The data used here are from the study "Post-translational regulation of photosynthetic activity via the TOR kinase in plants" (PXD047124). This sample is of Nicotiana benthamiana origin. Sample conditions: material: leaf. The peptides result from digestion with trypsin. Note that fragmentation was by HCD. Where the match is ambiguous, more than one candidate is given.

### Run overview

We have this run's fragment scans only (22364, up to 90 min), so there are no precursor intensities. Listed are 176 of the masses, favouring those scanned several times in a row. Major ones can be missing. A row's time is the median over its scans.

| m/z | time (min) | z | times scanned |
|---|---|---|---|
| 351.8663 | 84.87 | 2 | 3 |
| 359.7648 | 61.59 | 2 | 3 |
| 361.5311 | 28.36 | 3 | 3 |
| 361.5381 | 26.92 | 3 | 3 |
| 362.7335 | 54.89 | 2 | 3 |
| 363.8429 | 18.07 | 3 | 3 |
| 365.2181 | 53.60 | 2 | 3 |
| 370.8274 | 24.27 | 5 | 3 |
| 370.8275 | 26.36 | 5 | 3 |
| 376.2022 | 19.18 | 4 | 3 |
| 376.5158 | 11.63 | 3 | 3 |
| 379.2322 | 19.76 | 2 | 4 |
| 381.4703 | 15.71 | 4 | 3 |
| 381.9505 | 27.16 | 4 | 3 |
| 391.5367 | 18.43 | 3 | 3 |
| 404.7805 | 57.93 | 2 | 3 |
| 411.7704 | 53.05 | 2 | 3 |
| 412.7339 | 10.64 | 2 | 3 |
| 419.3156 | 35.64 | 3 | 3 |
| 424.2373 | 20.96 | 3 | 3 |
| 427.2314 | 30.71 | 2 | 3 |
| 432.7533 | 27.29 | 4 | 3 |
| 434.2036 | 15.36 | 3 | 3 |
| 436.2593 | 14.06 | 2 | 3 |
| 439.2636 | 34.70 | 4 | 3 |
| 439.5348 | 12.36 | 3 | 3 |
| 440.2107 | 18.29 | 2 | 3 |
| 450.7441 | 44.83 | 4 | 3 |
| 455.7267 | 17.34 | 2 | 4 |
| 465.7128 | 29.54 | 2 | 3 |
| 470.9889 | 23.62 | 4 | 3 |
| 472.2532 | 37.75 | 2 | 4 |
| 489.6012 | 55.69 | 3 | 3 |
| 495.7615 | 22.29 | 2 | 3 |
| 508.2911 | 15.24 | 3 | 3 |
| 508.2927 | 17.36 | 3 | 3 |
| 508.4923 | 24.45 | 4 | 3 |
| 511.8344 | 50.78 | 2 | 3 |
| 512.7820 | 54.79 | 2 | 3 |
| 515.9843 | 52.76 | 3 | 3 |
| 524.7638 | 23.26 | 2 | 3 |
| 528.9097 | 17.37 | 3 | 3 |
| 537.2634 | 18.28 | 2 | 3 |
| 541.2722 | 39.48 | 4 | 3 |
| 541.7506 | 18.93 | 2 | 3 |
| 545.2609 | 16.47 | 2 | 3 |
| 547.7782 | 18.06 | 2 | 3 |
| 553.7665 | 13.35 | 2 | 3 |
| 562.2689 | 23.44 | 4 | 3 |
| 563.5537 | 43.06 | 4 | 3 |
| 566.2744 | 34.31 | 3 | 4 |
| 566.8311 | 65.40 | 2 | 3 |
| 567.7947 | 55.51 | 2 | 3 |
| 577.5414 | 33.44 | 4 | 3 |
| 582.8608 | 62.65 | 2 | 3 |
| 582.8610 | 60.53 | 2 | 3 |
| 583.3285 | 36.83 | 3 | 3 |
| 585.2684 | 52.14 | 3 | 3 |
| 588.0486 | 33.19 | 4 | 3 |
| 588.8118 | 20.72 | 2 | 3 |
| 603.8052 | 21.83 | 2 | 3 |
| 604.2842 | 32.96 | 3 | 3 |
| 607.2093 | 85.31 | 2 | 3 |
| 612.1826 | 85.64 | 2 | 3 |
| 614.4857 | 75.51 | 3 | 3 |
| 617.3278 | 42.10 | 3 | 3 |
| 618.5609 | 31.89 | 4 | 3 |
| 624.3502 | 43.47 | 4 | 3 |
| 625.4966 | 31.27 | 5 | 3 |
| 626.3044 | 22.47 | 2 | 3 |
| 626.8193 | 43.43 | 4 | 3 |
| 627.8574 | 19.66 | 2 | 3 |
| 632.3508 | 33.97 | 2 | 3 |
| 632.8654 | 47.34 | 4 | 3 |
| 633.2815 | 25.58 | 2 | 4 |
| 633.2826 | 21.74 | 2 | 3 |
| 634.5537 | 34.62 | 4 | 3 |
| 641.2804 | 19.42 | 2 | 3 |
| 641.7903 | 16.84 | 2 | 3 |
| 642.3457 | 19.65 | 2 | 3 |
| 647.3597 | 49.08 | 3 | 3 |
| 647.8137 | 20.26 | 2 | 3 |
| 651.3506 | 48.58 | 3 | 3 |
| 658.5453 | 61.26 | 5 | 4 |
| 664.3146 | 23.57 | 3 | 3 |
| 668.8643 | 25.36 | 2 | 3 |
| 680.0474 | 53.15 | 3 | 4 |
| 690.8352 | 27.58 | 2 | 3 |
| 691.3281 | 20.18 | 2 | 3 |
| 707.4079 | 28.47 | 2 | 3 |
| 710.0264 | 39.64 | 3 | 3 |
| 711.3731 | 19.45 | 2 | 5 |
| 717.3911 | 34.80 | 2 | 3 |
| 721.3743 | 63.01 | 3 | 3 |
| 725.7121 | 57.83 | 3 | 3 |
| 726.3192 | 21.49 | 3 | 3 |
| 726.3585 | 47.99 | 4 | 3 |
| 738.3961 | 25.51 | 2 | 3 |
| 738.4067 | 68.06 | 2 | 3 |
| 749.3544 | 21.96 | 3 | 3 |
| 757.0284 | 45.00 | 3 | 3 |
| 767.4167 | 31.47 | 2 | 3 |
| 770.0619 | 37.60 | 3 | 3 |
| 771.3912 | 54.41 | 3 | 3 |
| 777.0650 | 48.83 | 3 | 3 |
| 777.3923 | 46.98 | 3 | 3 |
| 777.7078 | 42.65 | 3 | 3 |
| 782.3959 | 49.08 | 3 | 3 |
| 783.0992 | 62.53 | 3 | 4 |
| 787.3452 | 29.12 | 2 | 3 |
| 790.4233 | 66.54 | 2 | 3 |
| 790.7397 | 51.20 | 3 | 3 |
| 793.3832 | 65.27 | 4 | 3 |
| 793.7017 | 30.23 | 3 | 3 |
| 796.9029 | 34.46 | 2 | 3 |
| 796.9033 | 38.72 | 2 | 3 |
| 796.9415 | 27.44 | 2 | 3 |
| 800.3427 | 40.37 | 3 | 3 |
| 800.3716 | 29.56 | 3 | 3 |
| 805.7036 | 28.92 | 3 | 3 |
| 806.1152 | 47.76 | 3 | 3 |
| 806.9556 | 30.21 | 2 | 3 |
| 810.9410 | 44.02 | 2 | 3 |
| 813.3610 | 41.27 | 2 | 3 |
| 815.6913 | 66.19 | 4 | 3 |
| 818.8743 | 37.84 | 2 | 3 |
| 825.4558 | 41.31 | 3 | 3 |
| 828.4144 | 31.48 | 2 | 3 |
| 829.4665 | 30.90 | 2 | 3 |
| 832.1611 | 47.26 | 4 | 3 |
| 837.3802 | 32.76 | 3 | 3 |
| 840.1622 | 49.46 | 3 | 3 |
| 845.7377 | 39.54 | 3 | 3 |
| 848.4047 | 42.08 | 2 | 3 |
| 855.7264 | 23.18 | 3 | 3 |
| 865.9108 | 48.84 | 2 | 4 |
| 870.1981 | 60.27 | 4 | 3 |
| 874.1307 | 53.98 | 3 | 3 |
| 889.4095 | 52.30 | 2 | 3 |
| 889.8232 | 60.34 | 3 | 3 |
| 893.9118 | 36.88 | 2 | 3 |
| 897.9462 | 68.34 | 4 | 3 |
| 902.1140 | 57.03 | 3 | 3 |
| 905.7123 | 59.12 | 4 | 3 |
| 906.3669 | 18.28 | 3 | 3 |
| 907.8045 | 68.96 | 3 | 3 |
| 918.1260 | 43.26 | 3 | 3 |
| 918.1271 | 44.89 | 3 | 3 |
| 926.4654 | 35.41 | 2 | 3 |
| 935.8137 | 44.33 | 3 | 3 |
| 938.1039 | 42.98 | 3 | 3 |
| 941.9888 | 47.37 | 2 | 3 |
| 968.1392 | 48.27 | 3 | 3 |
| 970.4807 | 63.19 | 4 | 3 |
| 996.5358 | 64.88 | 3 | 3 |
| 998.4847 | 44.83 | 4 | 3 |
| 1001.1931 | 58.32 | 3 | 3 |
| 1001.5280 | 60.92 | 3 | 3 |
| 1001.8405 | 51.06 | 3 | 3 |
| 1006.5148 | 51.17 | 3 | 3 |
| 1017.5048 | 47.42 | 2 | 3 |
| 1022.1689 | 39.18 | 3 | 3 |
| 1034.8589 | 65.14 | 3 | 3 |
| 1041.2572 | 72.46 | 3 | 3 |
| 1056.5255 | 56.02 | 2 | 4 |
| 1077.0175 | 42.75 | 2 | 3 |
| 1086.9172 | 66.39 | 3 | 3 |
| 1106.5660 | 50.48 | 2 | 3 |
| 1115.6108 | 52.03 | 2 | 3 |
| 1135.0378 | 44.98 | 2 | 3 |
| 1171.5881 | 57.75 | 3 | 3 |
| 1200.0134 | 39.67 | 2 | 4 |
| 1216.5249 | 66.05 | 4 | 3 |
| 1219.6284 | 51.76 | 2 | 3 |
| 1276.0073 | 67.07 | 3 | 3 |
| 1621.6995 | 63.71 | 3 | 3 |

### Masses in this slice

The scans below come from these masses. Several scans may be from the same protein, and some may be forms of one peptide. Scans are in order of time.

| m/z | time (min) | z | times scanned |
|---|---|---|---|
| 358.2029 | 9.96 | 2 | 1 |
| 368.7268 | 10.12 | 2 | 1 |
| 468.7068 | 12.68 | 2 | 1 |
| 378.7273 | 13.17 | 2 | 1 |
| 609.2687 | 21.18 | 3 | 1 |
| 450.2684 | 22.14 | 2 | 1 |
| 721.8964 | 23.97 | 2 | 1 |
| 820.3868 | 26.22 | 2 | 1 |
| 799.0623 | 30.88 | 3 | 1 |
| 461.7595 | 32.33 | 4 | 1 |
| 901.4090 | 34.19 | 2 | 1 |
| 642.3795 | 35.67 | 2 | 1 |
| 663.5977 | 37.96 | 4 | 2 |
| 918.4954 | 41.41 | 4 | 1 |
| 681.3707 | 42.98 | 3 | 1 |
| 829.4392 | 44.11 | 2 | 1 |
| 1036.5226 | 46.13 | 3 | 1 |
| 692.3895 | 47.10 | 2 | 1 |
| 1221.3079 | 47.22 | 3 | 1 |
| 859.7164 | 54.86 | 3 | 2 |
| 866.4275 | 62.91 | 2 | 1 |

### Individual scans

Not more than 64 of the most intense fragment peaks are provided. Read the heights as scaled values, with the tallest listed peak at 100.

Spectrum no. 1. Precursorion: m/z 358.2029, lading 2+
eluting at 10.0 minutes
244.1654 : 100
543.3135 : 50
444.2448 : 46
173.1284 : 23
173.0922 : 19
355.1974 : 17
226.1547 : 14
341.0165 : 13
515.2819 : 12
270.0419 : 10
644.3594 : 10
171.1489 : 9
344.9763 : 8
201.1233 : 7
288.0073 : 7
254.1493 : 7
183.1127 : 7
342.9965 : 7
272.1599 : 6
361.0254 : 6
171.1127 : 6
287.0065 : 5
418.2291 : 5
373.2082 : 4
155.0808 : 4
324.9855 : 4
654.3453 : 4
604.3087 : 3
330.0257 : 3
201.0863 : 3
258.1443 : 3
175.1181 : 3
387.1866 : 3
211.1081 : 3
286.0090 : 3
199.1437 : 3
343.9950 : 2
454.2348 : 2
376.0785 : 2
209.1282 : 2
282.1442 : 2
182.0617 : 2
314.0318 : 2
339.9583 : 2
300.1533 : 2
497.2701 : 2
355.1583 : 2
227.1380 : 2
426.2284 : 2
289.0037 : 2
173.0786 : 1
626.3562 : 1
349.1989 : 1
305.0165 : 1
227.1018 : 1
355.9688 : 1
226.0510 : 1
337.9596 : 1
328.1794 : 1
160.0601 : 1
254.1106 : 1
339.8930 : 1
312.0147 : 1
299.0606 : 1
Leading candidate: ATVAEPK [98%]
From: Histone deacetylase HDT1-like (LOC104212464, A0A1U7VDX6, Nicotiana sylvestris)
Ions assigned: 155.0808 -> b2-H2O; 171.1127 -> internal-VA; 173.0922 -> b2; 173.1284 -> internal-TV-CO; 183.1127 -> internal-TV-H2O; 201.0863 -> internal-AE; 201.1233 -> internal-TV; 226.1547 -> y2-H2O; 227.1018 -> internal-EP; 227.1380 -> y2-NH3; 244.1654 -> y2; 254.1493 -> b3-H2O; 272.1599 -> b3; 282.1442 -> internal-VAE-H2O; 300.1533 -> internal-VAE; 349.1989 -> p-H2O²⁺; 355.1974 -> y3-H2O; 373.2082 -> y3; 444.2448 -> y4; 543.3135 -> y5; 626.3562 -> y6-H2O; 644.3594 -> y6

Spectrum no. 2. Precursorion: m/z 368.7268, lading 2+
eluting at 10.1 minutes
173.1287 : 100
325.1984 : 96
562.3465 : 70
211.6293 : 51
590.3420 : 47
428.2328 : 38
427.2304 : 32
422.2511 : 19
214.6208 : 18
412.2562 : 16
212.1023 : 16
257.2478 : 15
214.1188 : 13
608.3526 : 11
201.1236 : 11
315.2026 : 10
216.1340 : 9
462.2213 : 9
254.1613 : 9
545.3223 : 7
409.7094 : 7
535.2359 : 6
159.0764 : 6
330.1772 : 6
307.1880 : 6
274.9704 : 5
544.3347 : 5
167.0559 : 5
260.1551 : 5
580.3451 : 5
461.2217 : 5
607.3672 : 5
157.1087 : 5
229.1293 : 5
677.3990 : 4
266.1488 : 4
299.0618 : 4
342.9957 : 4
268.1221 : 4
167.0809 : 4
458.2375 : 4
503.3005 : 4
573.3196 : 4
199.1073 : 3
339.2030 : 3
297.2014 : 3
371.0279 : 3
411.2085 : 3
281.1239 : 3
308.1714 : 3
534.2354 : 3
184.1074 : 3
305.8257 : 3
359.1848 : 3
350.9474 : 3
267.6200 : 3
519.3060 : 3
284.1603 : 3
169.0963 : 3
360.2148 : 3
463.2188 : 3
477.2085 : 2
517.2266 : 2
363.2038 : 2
Leading candidate: RPAPPAK [99%]
From: Histone deacetylase HDT1-like (LOC104212464, A0A1U7VDX6, Nicotiana sylvestris)
Ions assigned: 201.1236 -> y2-NH3; 211.6293 -> b4²⁺; 254.1613 -> b2; 260.1551 -> b5²⁺; 266.1488 -> internal-PAP; 297.2014 -> a3; 307.1880 -> b3-H2O; 308.1714 -> b3-NH3; 315.2026 -> y3; 325.1984 -> b3; 360.2148 -> p-NH3²⁺; 363.2038 -> internal-PAPP; 412.2562 -> y4; 422.2511 -> b4; 519.3060 -> b5; 562.3465 -> a6; 573.3196 -> b6-NH3; 580.3451 -> y6; 590.3420 -> b6

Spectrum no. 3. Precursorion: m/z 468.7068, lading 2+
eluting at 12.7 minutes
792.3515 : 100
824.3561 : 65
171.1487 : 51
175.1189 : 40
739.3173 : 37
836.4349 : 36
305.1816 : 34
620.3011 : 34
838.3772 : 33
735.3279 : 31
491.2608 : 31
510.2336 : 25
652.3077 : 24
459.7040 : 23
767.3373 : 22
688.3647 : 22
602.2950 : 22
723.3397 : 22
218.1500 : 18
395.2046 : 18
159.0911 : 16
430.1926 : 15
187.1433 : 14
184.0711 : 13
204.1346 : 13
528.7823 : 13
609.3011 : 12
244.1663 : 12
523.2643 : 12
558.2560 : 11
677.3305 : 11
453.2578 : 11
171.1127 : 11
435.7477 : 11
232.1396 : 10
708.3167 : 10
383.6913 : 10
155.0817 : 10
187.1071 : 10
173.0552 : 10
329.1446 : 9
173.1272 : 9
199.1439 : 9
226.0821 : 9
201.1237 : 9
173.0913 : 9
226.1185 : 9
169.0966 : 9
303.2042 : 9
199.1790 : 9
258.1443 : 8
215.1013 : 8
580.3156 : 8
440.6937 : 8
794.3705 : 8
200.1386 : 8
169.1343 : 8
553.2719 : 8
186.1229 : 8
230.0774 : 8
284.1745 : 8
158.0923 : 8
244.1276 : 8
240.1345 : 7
Leading candidate: GSGDEWSAK [99%]
From: 60S acidic ribosomal protein P3-like (LOC104223978, A0A1U7W5D9, Nicotiana sylvestris)
Ions assigned: 159.0911 -> immonium W; 184.0711 -> b3-H2O; 200.1386 -> y2-H2O; 201.1237 -> y2-NH3; 218.1500 -> y2; 305.1816 -> y3; 459.7040 -> p-H2O²⁺; 491.2608 -> y4; 602.2950 -> y5-H2O; 620.3011 -> y5; 735.3279 -> y6; 792.3515 -> y7

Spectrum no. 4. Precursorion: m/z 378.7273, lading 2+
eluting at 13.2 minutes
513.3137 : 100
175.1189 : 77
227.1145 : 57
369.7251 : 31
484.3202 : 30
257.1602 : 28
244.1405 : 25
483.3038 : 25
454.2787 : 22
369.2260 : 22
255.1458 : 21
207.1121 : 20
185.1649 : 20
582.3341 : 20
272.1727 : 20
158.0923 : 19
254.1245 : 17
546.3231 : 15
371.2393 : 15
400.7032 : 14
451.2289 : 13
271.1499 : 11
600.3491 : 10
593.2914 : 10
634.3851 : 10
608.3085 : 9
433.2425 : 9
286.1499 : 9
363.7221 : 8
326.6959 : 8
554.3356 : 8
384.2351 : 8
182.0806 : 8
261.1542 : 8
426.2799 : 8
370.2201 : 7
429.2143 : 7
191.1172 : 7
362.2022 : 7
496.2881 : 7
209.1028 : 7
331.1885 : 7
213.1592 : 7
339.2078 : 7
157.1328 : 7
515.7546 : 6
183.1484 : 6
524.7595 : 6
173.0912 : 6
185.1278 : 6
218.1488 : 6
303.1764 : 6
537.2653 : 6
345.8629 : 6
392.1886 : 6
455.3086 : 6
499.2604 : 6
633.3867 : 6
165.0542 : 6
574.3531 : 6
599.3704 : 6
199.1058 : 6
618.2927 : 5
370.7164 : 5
Leading candidate: RSLPAGR [45%]
From: HSP18.9 (A0A068LR70, Nicotiana tabacum), if the peptide is right
Ions assigned: 158.0923 -> y1-NH3; 175.1189 -> y1; 227.1145 -> b2-NH3; 244.1405 -> b2; 257.1602 -> y5²⁺; 286.1499 -> y3-NH3; 303.1764 -> y3; 369.7251 -> p-H2O²⁺; 426.2799 -> a4; 454.2787 -> b4; 496.2881 -> y5-NH3; 513.3137 -> y5; 582.3341 -> b6; 600.3491 -> y6

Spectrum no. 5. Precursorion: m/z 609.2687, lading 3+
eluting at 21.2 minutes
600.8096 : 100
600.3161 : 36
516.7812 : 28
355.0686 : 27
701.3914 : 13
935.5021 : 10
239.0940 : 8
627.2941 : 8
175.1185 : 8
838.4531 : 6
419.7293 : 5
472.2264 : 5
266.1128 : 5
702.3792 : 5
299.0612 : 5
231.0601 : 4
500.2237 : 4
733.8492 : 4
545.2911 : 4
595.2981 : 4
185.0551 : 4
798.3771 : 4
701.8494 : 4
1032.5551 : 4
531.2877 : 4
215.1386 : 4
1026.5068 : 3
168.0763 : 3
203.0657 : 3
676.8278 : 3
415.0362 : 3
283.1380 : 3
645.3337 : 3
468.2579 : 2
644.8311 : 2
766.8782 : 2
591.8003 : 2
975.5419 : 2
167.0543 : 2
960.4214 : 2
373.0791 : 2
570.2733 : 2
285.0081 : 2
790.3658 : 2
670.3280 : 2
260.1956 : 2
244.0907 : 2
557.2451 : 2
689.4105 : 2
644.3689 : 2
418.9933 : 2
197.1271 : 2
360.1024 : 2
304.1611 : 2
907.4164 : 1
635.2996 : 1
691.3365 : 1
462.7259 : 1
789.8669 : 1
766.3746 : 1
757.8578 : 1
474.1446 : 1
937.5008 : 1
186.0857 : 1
Leading candidate: unknown

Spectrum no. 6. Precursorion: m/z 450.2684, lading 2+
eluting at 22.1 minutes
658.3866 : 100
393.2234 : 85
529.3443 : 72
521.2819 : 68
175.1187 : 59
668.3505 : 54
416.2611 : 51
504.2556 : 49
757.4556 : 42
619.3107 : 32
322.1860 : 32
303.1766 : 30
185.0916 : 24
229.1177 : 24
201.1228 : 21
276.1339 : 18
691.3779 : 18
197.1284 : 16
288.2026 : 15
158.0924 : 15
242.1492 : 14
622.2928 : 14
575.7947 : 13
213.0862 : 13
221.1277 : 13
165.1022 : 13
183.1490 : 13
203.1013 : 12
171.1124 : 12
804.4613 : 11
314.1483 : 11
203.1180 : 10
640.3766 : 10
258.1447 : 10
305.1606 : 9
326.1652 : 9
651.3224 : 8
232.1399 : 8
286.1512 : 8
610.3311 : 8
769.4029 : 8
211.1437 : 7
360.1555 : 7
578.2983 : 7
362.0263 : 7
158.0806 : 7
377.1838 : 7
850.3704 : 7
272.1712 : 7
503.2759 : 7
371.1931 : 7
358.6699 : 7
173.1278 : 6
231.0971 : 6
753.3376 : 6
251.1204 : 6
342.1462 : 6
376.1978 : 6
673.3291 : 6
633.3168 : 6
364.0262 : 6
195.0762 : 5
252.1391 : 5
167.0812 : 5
Leading candidate: AAVELLAGR [98%]
From: Uncharacterized protein LOC104211372 (LOC104211372, A0A1U7V165, Nicotiana sylvestris)
Ions assigned: 158.0924 -> y1-NH3; 175.1187 -> y1; 232.1399 -> y2; 242.1492 -> b3; 286.1512 -> y3-NH3; 303.1766 -> y3; 371.1931 -> b4; 416.2611 -> y4; 529.3443 -> y5; 640.3766 -> y6-H2O; 658.3866 -> y6; 757.4556 -> y7

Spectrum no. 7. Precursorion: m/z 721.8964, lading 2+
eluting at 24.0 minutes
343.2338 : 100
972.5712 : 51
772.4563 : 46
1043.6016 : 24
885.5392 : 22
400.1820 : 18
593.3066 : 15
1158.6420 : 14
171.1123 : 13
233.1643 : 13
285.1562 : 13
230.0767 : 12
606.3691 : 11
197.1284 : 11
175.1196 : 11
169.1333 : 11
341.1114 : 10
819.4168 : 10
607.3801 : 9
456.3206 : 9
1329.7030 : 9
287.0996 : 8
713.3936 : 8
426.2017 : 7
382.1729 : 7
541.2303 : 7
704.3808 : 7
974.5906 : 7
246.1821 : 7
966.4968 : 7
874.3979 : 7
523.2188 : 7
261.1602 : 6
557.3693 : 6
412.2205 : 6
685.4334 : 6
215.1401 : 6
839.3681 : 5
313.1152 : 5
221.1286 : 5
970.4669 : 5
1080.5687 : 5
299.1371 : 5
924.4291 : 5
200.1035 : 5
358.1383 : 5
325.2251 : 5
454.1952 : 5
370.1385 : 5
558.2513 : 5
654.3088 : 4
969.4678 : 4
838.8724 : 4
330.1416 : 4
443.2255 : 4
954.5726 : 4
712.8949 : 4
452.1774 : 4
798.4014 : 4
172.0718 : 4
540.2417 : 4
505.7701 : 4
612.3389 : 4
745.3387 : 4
Leading candidate: LGNDASISQTIPVK [99%]
From: Uncharacterized protein LOC104211372 (LOC104211372, A0A1U7V165, Nicotiana sylvestris)
Ions assigned: 169.1333 -> internal-PV-CO; 171.1123 -> b2; 172.0718 -> internal-GN; 197.1284 -> internal-PV; 215.1401 -> internal-TI; 230.0767 -> internal-ND; 246.1821 -> y2; 285.1562 -> b3; 287.0996 -> internal-GND; 325.2251 -> y3-H2O; 343.2338 -> y3; 358.1383 -> internal-GNDA; 382.1729 -> b4-H2O; 400.1820 -> b4; 454.1952 -> b5-NH3; 456.3206 -> y4; 540.2417 -> b6-H2O; 541.2303 -> b6-NH3; 557.3693 -> y5; 558.2513 -> b6; 654.3088 -> b7-NH3; 712.8949 -> p-H2O²⁺; 772.4563 -> y7; 885.5392 -> y8; 954.5726 -> y9-H2O; 969.4678 -> b10-H2O; 972.5712 -> y9; 1043.6016 -> y10; 1158.6420 -> y11; 1329.7030 -> y13

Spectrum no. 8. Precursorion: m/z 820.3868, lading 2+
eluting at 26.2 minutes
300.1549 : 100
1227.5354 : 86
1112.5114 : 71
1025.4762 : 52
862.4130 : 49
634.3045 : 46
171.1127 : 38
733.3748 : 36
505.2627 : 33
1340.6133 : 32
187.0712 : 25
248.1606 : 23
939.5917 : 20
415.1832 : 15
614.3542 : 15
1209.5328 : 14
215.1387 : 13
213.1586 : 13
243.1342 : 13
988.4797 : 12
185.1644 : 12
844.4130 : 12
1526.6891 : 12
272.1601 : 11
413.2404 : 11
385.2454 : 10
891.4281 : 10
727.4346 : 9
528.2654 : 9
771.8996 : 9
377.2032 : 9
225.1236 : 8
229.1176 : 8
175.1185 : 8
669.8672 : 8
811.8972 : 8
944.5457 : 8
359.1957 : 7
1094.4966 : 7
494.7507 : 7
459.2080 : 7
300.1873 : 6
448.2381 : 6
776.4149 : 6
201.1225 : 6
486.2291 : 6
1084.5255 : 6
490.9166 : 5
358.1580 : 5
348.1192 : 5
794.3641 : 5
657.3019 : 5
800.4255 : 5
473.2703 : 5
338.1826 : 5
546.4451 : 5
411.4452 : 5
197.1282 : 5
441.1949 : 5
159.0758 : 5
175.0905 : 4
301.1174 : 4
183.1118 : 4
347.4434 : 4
Leading candidate: LGELDSYEVEGAETK [99%]
From: ATP synthase subunit gamma (LOC104216179, A0A1U7VDR5, Nicotiana sylvestris)
Ions assigned: 159.0758 -> internal-GE-CO; 171.1127 -> b2; 187.0712 -> internal-GE; 201.1225 -> internal-LD-CO; 215.1387 -> internal-EL-CO; 225.1236 -> internal-EL-H2O; 229.1176 -> internal-LD; 243.1342 -> internal-EL; 248.1606 -> y2; 272.1601 -> a3; 300.1549 -> b3; 358.1580 -> internal-ELD; 359.1957 -> y3-H2O; 377.2032 -> y3; 385.2454 -> a4; 413.2404 -> b4; 415.1832 -> internal-GELD; 448.2381 -> y4; 505.2627 -> y5; 528.2654 -> b5; 634.3045 -> y6; 733.3748 -> y7; 844.4130 -> y8-H2O; 862.4130 -> y8; 1025.4762 -> y9; 1094.4966 -> y10-H2O; 1112.5114 -> y10; 1209.5328 -> y11-H2O; 1227.5354 -> y11; 1340.6133 -> y12; 1526.6891 -> y14

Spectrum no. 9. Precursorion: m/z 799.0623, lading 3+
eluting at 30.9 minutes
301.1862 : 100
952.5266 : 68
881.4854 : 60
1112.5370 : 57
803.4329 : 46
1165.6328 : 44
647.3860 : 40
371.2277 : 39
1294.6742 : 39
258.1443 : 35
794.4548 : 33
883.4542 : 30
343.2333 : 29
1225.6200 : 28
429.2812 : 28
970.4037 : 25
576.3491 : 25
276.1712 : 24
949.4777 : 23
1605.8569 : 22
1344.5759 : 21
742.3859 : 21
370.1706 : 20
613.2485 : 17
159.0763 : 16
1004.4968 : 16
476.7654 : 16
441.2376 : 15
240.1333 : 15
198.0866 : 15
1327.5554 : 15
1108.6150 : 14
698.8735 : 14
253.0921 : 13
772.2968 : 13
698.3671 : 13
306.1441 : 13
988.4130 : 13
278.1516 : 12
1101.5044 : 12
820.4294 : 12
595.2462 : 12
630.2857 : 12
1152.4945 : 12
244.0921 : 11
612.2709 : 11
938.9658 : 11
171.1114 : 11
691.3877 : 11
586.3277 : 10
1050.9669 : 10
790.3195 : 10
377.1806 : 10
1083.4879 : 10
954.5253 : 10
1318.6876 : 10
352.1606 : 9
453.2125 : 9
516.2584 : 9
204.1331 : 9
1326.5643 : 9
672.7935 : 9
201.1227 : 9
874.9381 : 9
Leading candidate: GTGTANQC[Carbamidomethyl]PTIEGGVASFAFKPGK [99%]
From: a variant or close relative of Oxygen-evolving enhancer protein 1, chloroplastic (PSBO, Q40459, Nicotiana tabacum)
Ions assigned: 159.0763 -> b2; 171.1114 -> internal-VA; 198.0866 -> b3-H2O; 204.1331 -> y2; 240.1333 -> internal-VAS-H2O; 244.0921 -> internal-EGG; 258.1443 -> internal-VAS; 276.1712 -> internal-FK; 301.1862 -> y3; 306.1441 -> internal-ASF; 370.1706 -> b5-H2O; 377.1806 -> internal-ASFA; 429.2812 -> y4; 453.2125 -> internal-SFAF; 476.7654 -> y9²⁺; 576.3491 -> y5; 612.2709 -> b7-H2O; 630.2857 -> b7; 647.3860 -> y6; 772.2968 -> b8-H2O; 790.3195 -> b8; 794.4548 -> y7; 803.4329 -> y16²⁺; 874.9381 -> y17-NH3²⁺; 881.4854 -> y8; 883.4542 -> y17²⁺; 938.9658 -> y18-NH3²⁺; 952.5266 -> y9; 970.4037 -> b10-H2O; 988.4130 -> b10; 1004.4968 -> y19²⁺; 1083.4879 -> b11-H2O; 1101.5044 -> b11; 1108.6150 -> y11; 1165.6328 -> y12; 1294.6742 -> y13; 1326.5643 -> b14-H2O; 1327.5554 -> b14-NH3; 1344.5759 -> b14; 1605.8569 -> y16

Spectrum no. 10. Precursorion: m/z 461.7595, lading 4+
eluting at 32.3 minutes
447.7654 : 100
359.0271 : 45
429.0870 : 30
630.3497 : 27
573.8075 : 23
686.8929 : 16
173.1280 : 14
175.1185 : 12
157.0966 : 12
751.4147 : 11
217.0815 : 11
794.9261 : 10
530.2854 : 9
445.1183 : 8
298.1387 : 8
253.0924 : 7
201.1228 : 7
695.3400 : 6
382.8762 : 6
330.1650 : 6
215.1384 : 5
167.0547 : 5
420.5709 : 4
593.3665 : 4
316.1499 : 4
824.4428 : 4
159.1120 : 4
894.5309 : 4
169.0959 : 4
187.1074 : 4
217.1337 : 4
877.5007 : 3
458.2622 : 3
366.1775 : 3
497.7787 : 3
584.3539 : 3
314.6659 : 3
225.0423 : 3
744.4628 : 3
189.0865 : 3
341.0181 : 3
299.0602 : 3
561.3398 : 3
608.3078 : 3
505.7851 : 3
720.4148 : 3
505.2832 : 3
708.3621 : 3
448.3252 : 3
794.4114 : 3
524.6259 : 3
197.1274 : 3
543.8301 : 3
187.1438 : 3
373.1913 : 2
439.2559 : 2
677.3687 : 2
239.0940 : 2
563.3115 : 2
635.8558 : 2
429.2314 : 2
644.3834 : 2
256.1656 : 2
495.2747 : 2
Leading candidate: GVVSEIIHDPGRGAPLAR [99%]
From: 60S ribosomal protein L8-like (LOC104236908, A0A1U7XAY0, Nicotiana sylvestris)
Ions assigned: 157.0966 -> b2; 159.1120 -> internal-VS-CO; 169.0959 -> internal-AP; 175.1185 -> y1; 187.1074 -> internal-VS; 189.0865 -> internal-SE-CO; 217.0815 -> internal-SE; 253.0924 -> internal-HD; 256.1656 -> b3; 298.1387 -> internal-VSE-H2O; 316.1499 -> internal-VSE; 330.1650 -> internal-SEI; 366.1775 -> internal-IHD; 382.8762 -> y11³⁺; 420.5709 -> y12³⁺; 429.2314 -> internal-VSEI; 439.2559 -> y9-NH3²⁺; 447.7654 -> y9²⁺; 458.2622 -> y13³⁺; 505.2832 -> y10²⁺; 505.7851 -> y10²⁺ iso1; 530.2854 -> y15³⁺; 563.3115 -> y16³⁺; 573.8075 -> y11²⁺; 584.3539 -> y6; 630.3497 -> y12²⁺; 686.8929 -> y13²⁺; 751.4147 -> y14²⁺; 794.9261 -> y15²⁺; 877.5007 -> y9-NH3; 894.5309 -> y9

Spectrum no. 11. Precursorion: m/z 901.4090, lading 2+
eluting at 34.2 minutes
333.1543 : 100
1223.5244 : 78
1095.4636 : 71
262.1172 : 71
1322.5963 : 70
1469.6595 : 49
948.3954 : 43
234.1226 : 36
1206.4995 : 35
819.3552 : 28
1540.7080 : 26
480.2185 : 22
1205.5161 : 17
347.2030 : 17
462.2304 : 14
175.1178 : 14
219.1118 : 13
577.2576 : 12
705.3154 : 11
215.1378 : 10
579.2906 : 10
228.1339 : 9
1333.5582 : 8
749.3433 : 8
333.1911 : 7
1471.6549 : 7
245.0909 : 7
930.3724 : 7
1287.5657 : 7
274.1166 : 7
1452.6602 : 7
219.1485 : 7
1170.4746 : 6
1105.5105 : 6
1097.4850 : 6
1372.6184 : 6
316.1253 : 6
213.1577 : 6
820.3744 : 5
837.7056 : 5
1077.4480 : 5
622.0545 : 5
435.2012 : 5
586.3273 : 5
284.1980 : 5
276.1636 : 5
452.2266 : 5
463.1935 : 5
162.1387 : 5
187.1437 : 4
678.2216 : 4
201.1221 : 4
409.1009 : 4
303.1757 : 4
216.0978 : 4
Leading candidate: NFAFVQFDNQEDATR [99%]
From: Serine/arginine-rich splicing factor RS31 isoform X1 (LOC107797842, A0A1S4AHX1, Nicotiana tabacum)
Ions assigned: 175.1178 -> y1; 219.1118 -> internal-FA; 228.1339 -> internal-VQ; 234.1226 -> a2; 245.0909 -> b2-NH3; 262.1172 -> b2; 276.1636 -> y2; 316.1253 -> b3-NH3; 333.1543 -> b3; 347.2030 -> y3; 452.2266 -> a4; 462.2304 -> y4; 463.1935 -> b4-NH3; 480.2185 -> b4; 579.2906 -> b5; 948.3954 -> y8; 1077.4480 -> y9-H2O; 1095.4636 -> y9; 1205.5161 -> y10-H2O; 1206.4995 -> y10-NH3; 1223.5244 -> y10; 1322.5963 -> y11; 1469.6595 -> y12; 1540.7080 -> y13

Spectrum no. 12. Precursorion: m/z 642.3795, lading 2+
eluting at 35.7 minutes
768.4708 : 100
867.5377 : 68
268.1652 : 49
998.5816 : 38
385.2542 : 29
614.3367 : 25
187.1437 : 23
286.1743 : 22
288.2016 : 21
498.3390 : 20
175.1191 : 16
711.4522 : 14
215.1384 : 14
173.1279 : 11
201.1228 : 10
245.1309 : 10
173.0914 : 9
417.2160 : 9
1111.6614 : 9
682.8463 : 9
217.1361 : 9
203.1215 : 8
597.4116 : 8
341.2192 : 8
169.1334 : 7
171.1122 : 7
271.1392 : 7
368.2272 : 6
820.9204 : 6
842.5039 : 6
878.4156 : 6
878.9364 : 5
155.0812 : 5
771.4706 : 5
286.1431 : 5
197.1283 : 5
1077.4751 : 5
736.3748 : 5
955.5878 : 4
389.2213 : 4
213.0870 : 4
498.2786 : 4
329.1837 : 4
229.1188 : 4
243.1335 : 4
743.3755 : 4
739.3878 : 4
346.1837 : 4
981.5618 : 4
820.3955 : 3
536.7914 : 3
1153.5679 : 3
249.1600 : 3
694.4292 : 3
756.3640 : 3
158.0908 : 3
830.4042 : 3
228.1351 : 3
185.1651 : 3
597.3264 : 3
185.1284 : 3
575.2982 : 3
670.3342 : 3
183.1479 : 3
Leading candidate: ATLMVGNVLPLR [99%]
From: a variant or close relative of 60S ribosomal protein L8-like (LOC104236908, A0A1U7XAY0, Nicotiana sylvestris)
Ions assigned: 155.0812 -> b2-H2O; 158.0908 -> y1-NH3; 173.0914 -> b2; 175.1191 -> y1; 187.1437 -> internal-TL-CO; 197.1283 -> internal-TL-H2O; 215.1384 -> internal-TL; 217.1361 -> internal-LM-CO; 245.1309 -> internal-LM; 268.1652 -> b3-H2O; 271.1392 -> internal-VGN; 286.1743 -> b3; 288.2016 -> y2; 368.2272 -> y3-NH3; 385.2542 -> y3; 389.2213 -> a4; 417.2160 -> b4; 498.2786 -> b5-H2O; 498.3390 -> y4; 597.4116 -> y5; 694.4292 -> y6-NH3; 711.4522 -> y6; 768.4708 -> y7; 867.5377 -> y8; 981.5618 -> y9-NH3; 998.5816 -> y9; 1111.6614 -> y10

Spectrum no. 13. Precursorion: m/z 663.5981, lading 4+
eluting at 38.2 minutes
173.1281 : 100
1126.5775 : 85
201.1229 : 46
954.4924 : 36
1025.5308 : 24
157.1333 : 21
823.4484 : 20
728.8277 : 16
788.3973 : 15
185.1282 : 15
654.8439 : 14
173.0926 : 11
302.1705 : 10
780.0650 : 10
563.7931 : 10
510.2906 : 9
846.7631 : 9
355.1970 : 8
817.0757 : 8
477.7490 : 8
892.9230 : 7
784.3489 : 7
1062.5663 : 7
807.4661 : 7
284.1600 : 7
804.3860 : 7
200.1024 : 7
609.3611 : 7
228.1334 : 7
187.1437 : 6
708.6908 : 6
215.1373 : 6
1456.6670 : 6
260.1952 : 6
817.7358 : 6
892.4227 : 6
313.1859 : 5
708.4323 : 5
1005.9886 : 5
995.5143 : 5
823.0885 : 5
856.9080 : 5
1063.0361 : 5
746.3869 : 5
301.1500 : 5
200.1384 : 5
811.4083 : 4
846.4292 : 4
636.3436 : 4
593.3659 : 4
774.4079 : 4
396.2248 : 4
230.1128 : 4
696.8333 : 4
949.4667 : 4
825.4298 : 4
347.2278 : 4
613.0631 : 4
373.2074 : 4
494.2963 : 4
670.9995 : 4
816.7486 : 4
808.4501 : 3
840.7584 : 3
Leading candidate: none found

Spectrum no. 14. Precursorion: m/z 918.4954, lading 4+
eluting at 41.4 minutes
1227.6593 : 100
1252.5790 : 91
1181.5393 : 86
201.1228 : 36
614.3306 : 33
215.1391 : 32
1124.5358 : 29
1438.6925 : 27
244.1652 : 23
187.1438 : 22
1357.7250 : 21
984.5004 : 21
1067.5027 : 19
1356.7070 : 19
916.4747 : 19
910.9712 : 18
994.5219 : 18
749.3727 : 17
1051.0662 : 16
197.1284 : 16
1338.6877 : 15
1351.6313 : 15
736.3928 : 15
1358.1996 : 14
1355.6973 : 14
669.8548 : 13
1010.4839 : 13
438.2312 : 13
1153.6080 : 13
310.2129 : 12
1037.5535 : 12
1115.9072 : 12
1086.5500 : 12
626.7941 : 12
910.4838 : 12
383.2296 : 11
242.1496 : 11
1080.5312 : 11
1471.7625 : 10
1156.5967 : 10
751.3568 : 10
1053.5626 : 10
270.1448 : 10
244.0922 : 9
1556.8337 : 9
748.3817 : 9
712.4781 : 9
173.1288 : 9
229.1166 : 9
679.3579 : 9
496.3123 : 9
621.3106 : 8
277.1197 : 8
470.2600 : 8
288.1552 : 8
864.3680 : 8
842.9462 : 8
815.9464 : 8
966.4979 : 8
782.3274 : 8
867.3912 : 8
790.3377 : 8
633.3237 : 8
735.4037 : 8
Leading candidate: ITLSVTQSKPETGEVIGVFESIQPSDTDLGAKVPK [75%]; alternatively ITLSVTQSKPQTGEVIGVFESIQPSDTDLGAKVPK isolated at M+1 [15%]
The evidence is split between these peptides.
From: Oxygen-evolving enhancer protein 1, chloroplastic (PSBO, Q40459, Nicotiana tabacum), if the peptide is right
Ions assigned (top candidate): 187.1438 -> a2; 197.1284 -> b2-H2O; 215.1391 -> b2; 242.1496 -> internal-LGA; 244.1652 -> y2; 270.1448 -> internal-SVT-H2O; 288.1552 -> internal-SVT; 310.2129 -> b3-H2O; 496.3123 -> b5-H2O; 614.3306 -> y12²⁺; 669.8548 -> y13-NH3²⁺; 712.4781 -> y7; 736.3928 -> b14²⁺; 842.9462 -> y16²⁺; 916.4747 -> y17²⁺; 994.5219 -> y19²⁺; 1051.0662 -> y20²⁺; 1156.5967 -> y22-NH3²⁺; 1227.6593 -> y12; 1338.6877 -> y13-NH3; 1355.6973 -> y13; 1356.7070 -> y13 iso1; 1471.7625 -> b14

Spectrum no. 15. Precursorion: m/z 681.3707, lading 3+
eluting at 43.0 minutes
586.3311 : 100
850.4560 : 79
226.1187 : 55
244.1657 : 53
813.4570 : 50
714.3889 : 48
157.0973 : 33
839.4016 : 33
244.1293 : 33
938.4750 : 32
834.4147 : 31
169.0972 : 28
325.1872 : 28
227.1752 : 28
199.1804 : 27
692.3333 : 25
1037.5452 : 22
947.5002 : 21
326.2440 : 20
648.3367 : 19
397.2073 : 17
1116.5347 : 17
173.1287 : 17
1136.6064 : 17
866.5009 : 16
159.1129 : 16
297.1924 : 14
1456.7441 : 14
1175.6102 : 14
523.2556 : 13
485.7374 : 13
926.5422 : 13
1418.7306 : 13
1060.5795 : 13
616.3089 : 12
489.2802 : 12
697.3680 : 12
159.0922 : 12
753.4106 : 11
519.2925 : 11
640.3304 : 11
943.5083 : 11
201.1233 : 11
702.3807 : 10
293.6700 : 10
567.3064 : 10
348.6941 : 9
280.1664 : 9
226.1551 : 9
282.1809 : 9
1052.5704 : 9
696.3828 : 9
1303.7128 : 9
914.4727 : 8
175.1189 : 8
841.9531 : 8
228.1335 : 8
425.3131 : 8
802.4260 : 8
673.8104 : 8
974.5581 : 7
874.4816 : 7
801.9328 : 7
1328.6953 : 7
Leading candidate: GVSVPALDKDILWEFQPK [99%]
From: V-type proton ATPase catalytic subunit A (LOC107809443, A0A1S4BL36, Nicotiana tabacum)
Ions assigned: 157.0973 -> b2; 159.0922 -> immonium W; 226.1187 -> b3-H2O; 226.1551 -> y2-H2O; 244.1293 -> b3; 244.1657 -> y2; 282.1809 -> internal-PAL; 325.1872 -> b4-H2O; 397.2073 -> internal-PALD; 519.2925 -> y4; 640.3304 -> internal-PALDKD; 648.3367 -> y5; 753.4106 -> b14-H2O²⁺; 801.9328 -> y13²⁺; 834.4147 -> y6; 850.4560 -> y14²⁺; 943.5083 -> y16²⁺; 947.5002 -> y7; 1060.5795 -> y8; 1175.6102 -> y9; 1303.7128 -> y10; 1418.7306 -> y11

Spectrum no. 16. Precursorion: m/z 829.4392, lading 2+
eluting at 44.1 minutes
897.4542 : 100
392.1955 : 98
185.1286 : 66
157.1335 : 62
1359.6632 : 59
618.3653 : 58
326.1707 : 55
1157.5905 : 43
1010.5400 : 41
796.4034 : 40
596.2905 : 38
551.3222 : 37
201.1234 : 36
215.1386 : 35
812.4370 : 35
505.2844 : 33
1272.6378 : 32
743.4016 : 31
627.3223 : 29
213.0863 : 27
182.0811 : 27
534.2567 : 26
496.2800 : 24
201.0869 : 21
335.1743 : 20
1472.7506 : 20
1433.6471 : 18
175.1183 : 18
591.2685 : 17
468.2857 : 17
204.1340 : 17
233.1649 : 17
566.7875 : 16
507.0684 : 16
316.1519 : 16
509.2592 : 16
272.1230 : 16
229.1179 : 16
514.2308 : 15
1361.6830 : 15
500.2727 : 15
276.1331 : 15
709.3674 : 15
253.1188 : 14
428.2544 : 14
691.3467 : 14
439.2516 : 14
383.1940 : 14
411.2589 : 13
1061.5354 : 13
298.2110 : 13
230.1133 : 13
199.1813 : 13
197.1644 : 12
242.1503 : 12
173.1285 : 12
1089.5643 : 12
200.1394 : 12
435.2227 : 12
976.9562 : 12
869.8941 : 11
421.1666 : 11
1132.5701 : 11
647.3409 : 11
Leading candidate: AIISDFITSLSSSTSK isolated at M+1 [99%]
From: Protein EXORDIUM-like (LOC104228878, A0A1U7WIF9, Nicotiana sylvestris)
Ions assigned: 157.1335 -> a2; 185.1286 -> b2; 298.2110 -> b3; 316.1519 -> internal-ISD; 500.2727 -> b5; 509.2592 -> y5; 596.2905 -> y6; 647.3409 -> b6; 709.3674 -> y7; 796.4034 -> y8; 897.4542 -> y9; 1010.5400 -> y10; 1272.6378 -> y12; 1359.6632 -> y13; 1472.7506 -> y14

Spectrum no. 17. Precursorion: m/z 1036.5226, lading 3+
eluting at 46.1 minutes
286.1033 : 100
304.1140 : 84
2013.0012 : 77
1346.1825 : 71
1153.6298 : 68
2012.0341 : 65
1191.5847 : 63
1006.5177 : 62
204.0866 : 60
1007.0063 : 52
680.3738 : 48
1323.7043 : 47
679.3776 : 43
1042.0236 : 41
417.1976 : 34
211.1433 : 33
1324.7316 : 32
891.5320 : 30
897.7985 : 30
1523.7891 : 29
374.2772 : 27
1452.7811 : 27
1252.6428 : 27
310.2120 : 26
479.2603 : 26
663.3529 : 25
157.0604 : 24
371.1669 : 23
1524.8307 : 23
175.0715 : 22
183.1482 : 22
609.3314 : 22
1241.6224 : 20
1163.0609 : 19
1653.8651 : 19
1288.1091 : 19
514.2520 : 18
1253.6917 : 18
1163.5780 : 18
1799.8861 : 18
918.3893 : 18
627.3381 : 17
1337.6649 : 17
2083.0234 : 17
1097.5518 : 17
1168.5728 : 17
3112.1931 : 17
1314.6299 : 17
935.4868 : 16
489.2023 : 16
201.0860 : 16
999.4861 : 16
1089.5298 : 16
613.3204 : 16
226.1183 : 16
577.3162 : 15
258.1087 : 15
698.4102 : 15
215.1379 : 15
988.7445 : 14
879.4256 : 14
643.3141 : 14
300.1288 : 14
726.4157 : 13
Leading candidate: SSELPLVGNQAPDFEAEAVFDQEFIKVK [99%]
From: thioredoxin-dependent peroxiredoxin (LOC104217636, A0A1U7VIR8, Nicotiana sylvestris)
Ions assigned: 157.0604 -> b2-H2O; 175.0715 -> b2; 183.1482 -> internal-LP-CO; 201.0860 -> internal-EA; 211.1433 -> internal-LP; 258.1087 -> internal-QE; 286.1033 -> b3-H2O; 300.1288 -> internal-GNQ; 304.1140 -> b3; 310.2120 -> internal-PLV; 371.1669 -> internal-GNQA; 374.2772 -> y3; 417.1976 -> b4; 514.2520 -> b5; 577.3162 -> y9²⁺; 609.3314 -> b6-H2O; 627.3381 -> b6; 698.4102 -> a7; 726.4157 -> b7; 891.5320 -> y7; 935.4868 -> y25³⁺; 1006.5177 -> y17²⁺; 1042.0236 -> y18²⁺; 1097.5518 -> y19-NH3²⁺; 1153.6298 -> y9; 1163.0609 -> y20²⁺; 1191.5847 -> y21²⁺; 1323.7043 -> y11; 1337.6649 -> y24-NH3²⁺; 1346.1825 -> y24²⁺; 1452.7811 -> y12; 1523.7891 -> y13; 1799.8861 -> y15; 2012.0341 -> y17; 2083.0234 -> y18

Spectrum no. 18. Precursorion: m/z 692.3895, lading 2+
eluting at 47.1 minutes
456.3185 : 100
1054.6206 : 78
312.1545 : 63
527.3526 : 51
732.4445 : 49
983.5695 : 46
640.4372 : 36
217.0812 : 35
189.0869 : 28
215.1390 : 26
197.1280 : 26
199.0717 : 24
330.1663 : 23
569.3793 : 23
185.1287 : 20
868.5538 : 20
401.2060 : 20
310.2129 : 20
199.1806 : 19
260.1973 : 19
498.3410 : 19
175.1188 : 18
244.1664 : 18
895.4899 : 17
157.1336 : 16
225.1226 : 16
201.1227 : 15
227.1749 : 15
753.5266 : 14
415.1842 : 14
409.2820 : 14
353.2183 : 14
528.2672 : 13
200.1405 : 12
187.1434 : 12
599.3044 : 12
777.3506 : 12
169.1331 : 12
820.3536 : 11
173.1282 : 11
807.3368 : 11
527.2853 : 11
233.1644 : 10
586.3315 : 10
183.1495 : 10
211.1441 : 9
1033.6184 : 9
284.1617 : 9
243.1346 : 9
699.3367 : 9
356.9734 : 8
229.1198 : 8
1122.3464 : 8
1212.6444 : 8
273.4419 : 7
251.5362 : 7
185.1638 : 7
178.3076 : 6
Leading candidate: DTLADDLLAPVLK [99%]
From: acetyl-CoA C-acyltransferase (LOC104242888, A0A1U7YAL7, Nicotiana sylvestris) (or a close relative)
Ions assigned: 157.1336 -> internal-LA-CO; 169.1331 -> internal-PV-CO; 185.1287 -> internal-LA; 187.1434 -> internal-TL-CO; 189.0869 -> a2; 197.1280 -> internal-PV; 199.0717 -> b2-H2O; 199.1806 -> internal-LL-CO; 201.1227 -> internal-DL-CO; 215.1390 -> internal-TL; 217.0812 -> b2; 227.1749 -> internal-LL; 229.1198 -> internal-DL; 260.1973 -> y2; 310.2129 -> internal-PVL; 312.1545 -> b3-H2O; 330.1663 -> b3; 401.2060 -> b4; 415.1842 -> internal-LADD; 456.3185 -> y4; 527.3526 -> y5; 640.4372 -> y6; 753.5266 -> y7; 868.5538 -> y8; 983.5695 -> y9; 1054.6206 -> y10

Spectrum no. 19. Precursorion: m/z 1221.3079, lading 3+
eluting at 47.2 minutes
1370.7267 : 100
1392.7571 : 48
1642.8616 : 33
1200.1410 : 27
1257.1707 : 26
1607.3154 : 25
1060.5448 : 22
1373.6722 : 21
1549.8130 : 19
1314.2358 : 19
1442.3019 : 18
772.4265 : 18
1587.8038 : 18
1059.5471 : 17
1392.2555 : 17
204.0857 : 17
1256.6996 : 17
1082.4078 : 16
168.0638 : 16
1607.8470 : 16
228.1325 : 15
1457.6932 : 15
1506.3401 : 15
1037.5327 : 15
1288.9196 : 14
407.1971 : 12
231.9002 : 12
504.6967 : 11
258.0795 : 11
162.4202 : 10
Leading candidate: FTQANSEVSALLGRIPSAVGYQPTLATDLGGLQER isolated at M+2 [40%]; alternatively FTQAN[Deamidated]SEVSALLGRIPSAVGYQPTLATDLGGLQER isolated at M+1 [20%]
The 1 Da shift has two readings: isotope or deamidation.
From: ATP synthase subunit beta (LOC104222954, A0A1U7W1V5, Nicotiana sylvestris), if the peptide is right
Ions assigned (top candidate): 228.1325 -> internal-AVG; 772.4265 -> y7; 1059.5471 -> y10; 1060.5448 -> y10 iso1; 1200.1410 -> y23²⁺; 1256.6996 -> y24²⁺; 1370.7267 -> y13; 1392.2555 -> y27²⁺; 1392.7571 -> y27²⁺ iso1; 1506.3401 -> y29²⁺; 1549.8130 -> y30²⁺

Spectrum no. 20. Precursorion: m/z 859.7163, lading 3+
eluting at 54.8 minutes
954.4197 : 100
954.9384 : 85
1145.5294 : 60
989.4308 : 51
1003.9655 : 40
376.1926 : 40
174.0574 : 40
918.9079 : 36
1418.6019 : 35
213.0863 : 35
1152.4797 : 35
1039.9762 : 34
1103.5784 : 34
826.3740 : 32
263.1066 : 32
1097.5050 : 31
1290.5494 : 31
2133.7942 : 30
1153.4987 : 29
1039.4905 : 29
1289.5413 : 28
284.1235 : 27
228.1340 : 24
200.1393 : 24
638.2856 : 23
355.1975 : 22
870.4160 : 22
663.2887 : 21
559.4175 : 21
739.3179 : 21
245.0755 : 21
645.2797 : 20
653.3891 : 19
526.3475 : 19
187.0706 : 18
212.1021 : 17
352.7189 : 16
Leading candidate: [Acetyl]-MNPDAVATAFVEHYYSTFDSNR [99%]
From: Nuclear transport factor 2-like (LOC104211634, A0A1U7UXY2, Nicotiana sylvestris)
Ions assigned: 174.0574 -> b1; 187.0706 -> internal-DA; 212.1021 -> internal-NP; 213.0863 -> internal-PD; 284.1235 -> internal-PDA; 376.1926 -> y3; 638.2856 -> y5; 645.2797 -> y10²⁺; 826.3740 -> y7; 918.9079 -> y15²⁺; 954.4197 -> y16²⁺; 989.4308 -> y8; 1003.9655 -> y17²⁺; 1039.4905 -> y18²⁺; 1145.5294 -> y20²⁺; 1152.4797 -> y9; 1289.5413 -> y10; 1290.5494 -> y10 iso1; 1418.6019 -> y11

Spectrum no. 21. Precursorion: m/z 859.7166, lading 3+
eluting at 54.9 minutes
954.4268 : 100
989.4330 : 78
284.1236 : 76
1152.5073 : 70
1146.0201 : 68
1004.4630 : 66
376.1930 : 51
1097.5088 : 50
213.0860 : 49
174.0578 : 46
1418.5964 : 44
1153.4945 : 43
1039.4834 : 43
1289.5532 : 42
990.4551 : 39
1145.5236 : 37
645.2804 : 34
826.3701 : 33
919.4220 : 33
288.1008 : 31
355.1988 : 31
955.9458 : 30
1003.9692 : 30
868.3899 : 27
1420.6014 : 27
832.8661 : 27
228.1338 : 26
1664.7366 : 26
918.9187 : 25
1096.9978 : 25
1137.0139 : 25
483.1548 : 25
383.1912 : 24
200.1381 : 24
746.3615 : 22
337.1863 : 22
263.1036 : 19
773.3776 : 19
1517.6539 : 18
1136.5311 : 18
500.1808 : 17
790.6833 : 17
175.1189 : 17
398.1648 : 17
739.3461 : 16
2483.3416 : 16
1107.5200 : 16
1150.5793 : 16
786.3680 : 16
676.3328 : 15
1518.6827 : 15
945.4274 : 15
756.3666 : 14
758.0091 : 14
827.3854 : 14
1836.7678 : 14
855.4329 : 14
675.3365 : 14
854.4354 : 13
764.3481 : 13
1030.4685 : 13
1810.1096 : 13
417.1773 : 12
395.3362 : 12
The same precursor as scan 20 and at about the same time. Shared peaks include that scan's y10, y10²⁺, y11, y15²⁺, y16²⁺, y17²⁺, y18²⁺ and y20²⁺.
Leading candidate: [Acetyl]-MNPDAVATAFVEHYYSTFDSNR [99%]
From: Nuclear transport factor 2-like (LOC104211634, A0A1U7UXY2, Nicotiana sylvestris)
Ions assigned: 174.0578 -> b1; 175.1189 -> y1; 213.0860 -> internal-PD; 263.1036 -> internal-FD; 284.1236 -> internal-PDA; 288.1008 -> b2; 376.1930 -> y3; 383.1912 -> internal-PDAV; 398.1648 -> internal-NPDA; 483.1548 -> b4-NH3; 500.1808 -> b4; 645.2804 -> y10²⁺; 826.3701 -> y7; 832.8661 -> y13²⁺; 868.3899 -> y14²⁺; 918.9187 -> y15²⁺; 919.4220 -> y15²⁺ iso1; 945.4274 -> y16-H2O²⁺; 954.4268 -> y16²⁺; 989.4330 -> y8; 1003.9692 -> y17²⁺; 1004.4630 -> y17²⁺ iso1; 1030.4685 -> y18-H2O²⁺; 1039.4834 -> y18²⁺; 1096.9978 -> y19²⁺; 1097.5088 -> y19²⁺ iso1; 1137.0139 -> y20-NH3²⁺; 1145.5236 -> y20²⁺; 1146.0201 -> y20²⁺ iso1; 1289.5532 -> y10; 1418.5964 -> y11; 1517.6539 -> y12; 1664.7366 -> y13

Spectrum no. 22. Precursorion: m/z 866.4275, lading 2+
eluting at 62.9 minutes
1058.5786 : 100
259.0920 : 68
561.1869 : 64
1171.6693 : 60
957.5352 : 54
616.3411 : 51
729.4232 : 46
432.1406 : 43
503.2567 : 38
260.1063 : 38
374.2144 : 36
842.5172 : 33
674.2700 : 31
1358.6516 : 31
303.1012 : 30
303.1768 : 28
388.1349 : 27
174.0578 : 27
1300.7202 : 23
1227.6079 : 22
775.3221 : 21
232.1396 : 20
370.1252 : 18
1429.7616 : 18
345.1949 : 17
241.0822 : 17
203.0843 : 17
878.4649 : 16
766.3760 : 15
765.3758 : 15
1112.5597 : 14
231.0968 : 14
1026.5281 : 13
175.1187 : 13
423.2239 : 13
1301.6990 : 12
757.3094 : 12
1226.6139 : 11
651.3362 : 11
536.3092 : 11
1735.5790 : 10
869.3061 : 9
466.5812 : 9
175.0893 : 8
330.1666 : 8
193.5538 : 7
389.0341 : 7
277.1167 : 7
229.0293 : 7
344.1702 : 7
Leading candidate: [Acetyl]-MEEELTDLLLEAAGR [99%]
From: RNA polymerase-associated protein RTF1 homolog (LOC104245613, A0A1U7YJX7, Nicotiana sylvestris)
Ions assigned: 174.0578 -> b1; 175.1187 -> y1; 231.0968 -> internal-EE-CO; 232.1396 -> y2; 241.0822 -> internal-EE-H2O; 259.0920 -> internal-EE; 303.1012 -> b2; 303.1768 -> y3; 330.1666 -> internal-LTD; 370.1252 -> internal-EEE-H2O; 374.2144 -> y4; 388.1349 -> internal-EEE; 432.1406 -> b3; 503.2567 -> y5; 561.1869 -> b4; 616.3411 -> y6; 674.2700 -> b5; 729.4232 -> y7; 757.3094 -> b6-H2O; 775.3221 -> b6; 842.5172 -> y8; 957.5352 -> y9; 1058.5786 -> y10; 1171.6693 -> y11; 1300.7202 -> y12; 1358.6516 -> b11; 1429.7616 -> y13
Probably co-isolated: AMGIMNSFINDIFEK, 2+, precursor 865.42. Ions: 203.0843 -> b2; 260.1063 -> b3; 423.2239 -> y3; 536.3092 -> y4; 651.3362 -> y5; 765.3758 -> y6; 878.4649 -> y7; 1112.5597 -> y9

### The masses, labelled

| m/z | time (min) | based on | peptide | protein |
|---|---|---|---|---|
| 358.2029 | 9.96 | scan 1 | ATVAEPK | Histone deacetylase HDT1-like (A0A1U7VDX6) |
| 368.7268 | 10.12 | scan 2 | RPAPPAK | Histone deacetylase HDT1-like (A0A1U7VDX6) |
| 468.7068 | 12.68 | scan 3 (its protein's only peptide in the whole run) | GSGDEWSAK | 60S acidic ribosomal protein P3-like (A0A1U7W5D9) (rests on one peptide) |
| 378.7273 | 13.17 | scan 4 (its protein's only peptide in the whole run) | RSLPAGR (only a guess) | HSP18.9 (A0A068LR70), if the peptide is right (rests on one peptide) |
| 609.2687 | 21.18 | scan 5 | unknown | - |
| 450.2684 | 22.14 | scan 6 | AAVELLAGR | Uncharacterized protein LOC104211372 (A0A1U7V165) |
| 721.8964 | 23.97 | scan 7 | LGNDASISQTIPVK | Uncharacterized protein LOC104211372 (A0A1U7V165) |
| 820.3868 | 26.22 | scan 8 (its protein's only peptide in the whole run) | LGELDSYEVEGAETK | ATP synthase subunit gamma (A0A1U7VDR5) (rests on one peptide) |
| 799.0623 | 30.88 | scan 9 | GTGTANQC[Carbamidomethyl]PTIEGGVASFAFKPGK | a variant or close relative of PSBO |
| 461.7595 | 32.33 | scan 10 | GVVSEIIHDPGRGAPLAR | 60S ribosomal protein L8-like (A0A1U7XAY0) |
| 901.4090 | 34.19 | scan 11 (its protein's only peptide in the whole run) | NFAFVQFDNQEDATR | Serine/arginine-rich splicing factor RS31 isoform X1 (A0A1S4AHX1) (rests on one peptide) |
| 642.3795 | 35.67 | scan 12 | ATLMVGNVLPLR | a variant or close relative of 60S ribosomal protein L8-like (A0A1U7XAY0) |
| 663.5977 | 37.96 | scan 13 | unknown | - |
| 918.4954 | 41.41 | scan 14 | ITLSVTQSKPETGEVIGVFESIQPSDTDLGAKVPK (uncertain) | PSBO, if the peptide is right |
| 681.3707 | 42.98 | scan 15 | GVSVPALDKDILWEFQPK | V-type proton ATPase catalytic subunit A (A0A1S4BL36) |
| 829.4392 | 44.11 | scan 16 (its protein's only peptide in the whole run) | AIISDFITSLSSSTSK isolated at M+1 | Protein EXORDIUM-like (A0A1U7WIF9) (rests on one peptide) |
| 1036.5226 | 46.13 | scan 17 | SSELPLVGNQAPDFEAEAVFDQEFIKVK | thioredoxin-dependent peroxiredoxin (A0A1U7VIR8) |
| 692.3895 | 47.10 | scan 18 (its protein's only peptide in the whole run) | DTLADDLLAPVLK | acetyl-CoA C-acyltransferase (A0A1U7YAL7) (or a close relative) (rests on one peptide) |
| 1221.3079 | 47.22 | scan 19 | FTQANSEVSALLGRIPSAVGYQPTLATDLGGLQER isolated at M+2 (only a guess) | ATP synthase subunit beta (A0A1U7W1V5), if the peptide is right |
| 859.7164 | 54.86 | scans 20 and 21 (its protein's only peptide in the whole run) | [Acetyl]-MNPDAVATAFVEHYYSTFDSNR | Nuclear transport factor 2-like (A0A1U7UXY2) (rests on one peptide) |
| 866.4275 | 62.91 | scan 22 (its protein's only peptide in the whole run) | [Acetyl]-MEEELTDLLLEAAGR | RNA polymerase-associated protein RTF1 homolog (A0A1U7YJX7) (rests on one peptide) |

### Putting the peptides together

- Scans 1 and 2: 2 peptides of Histone deacetylase HDT1-like (LOC104212464, A0A1U7VDX6, Nicotiana sylvestris). These scans cover residues 147-153 and 213-219 of its 295 residues.
- Scans 6 and 7: 2 peptides of Uncharacterized protein LOC104211372 (LOC104211372, A0A1U7V165, Nicotiana sylvestris). These scans cover residues 89-102 and 255-263 of its 366 residues.
- Scans 10 and 12: 2 peptides of 60S ribosomal protein L8-like (LOC104236908, A0A1U7XAY0, Nicotiana sylvestris) or of its close relatives.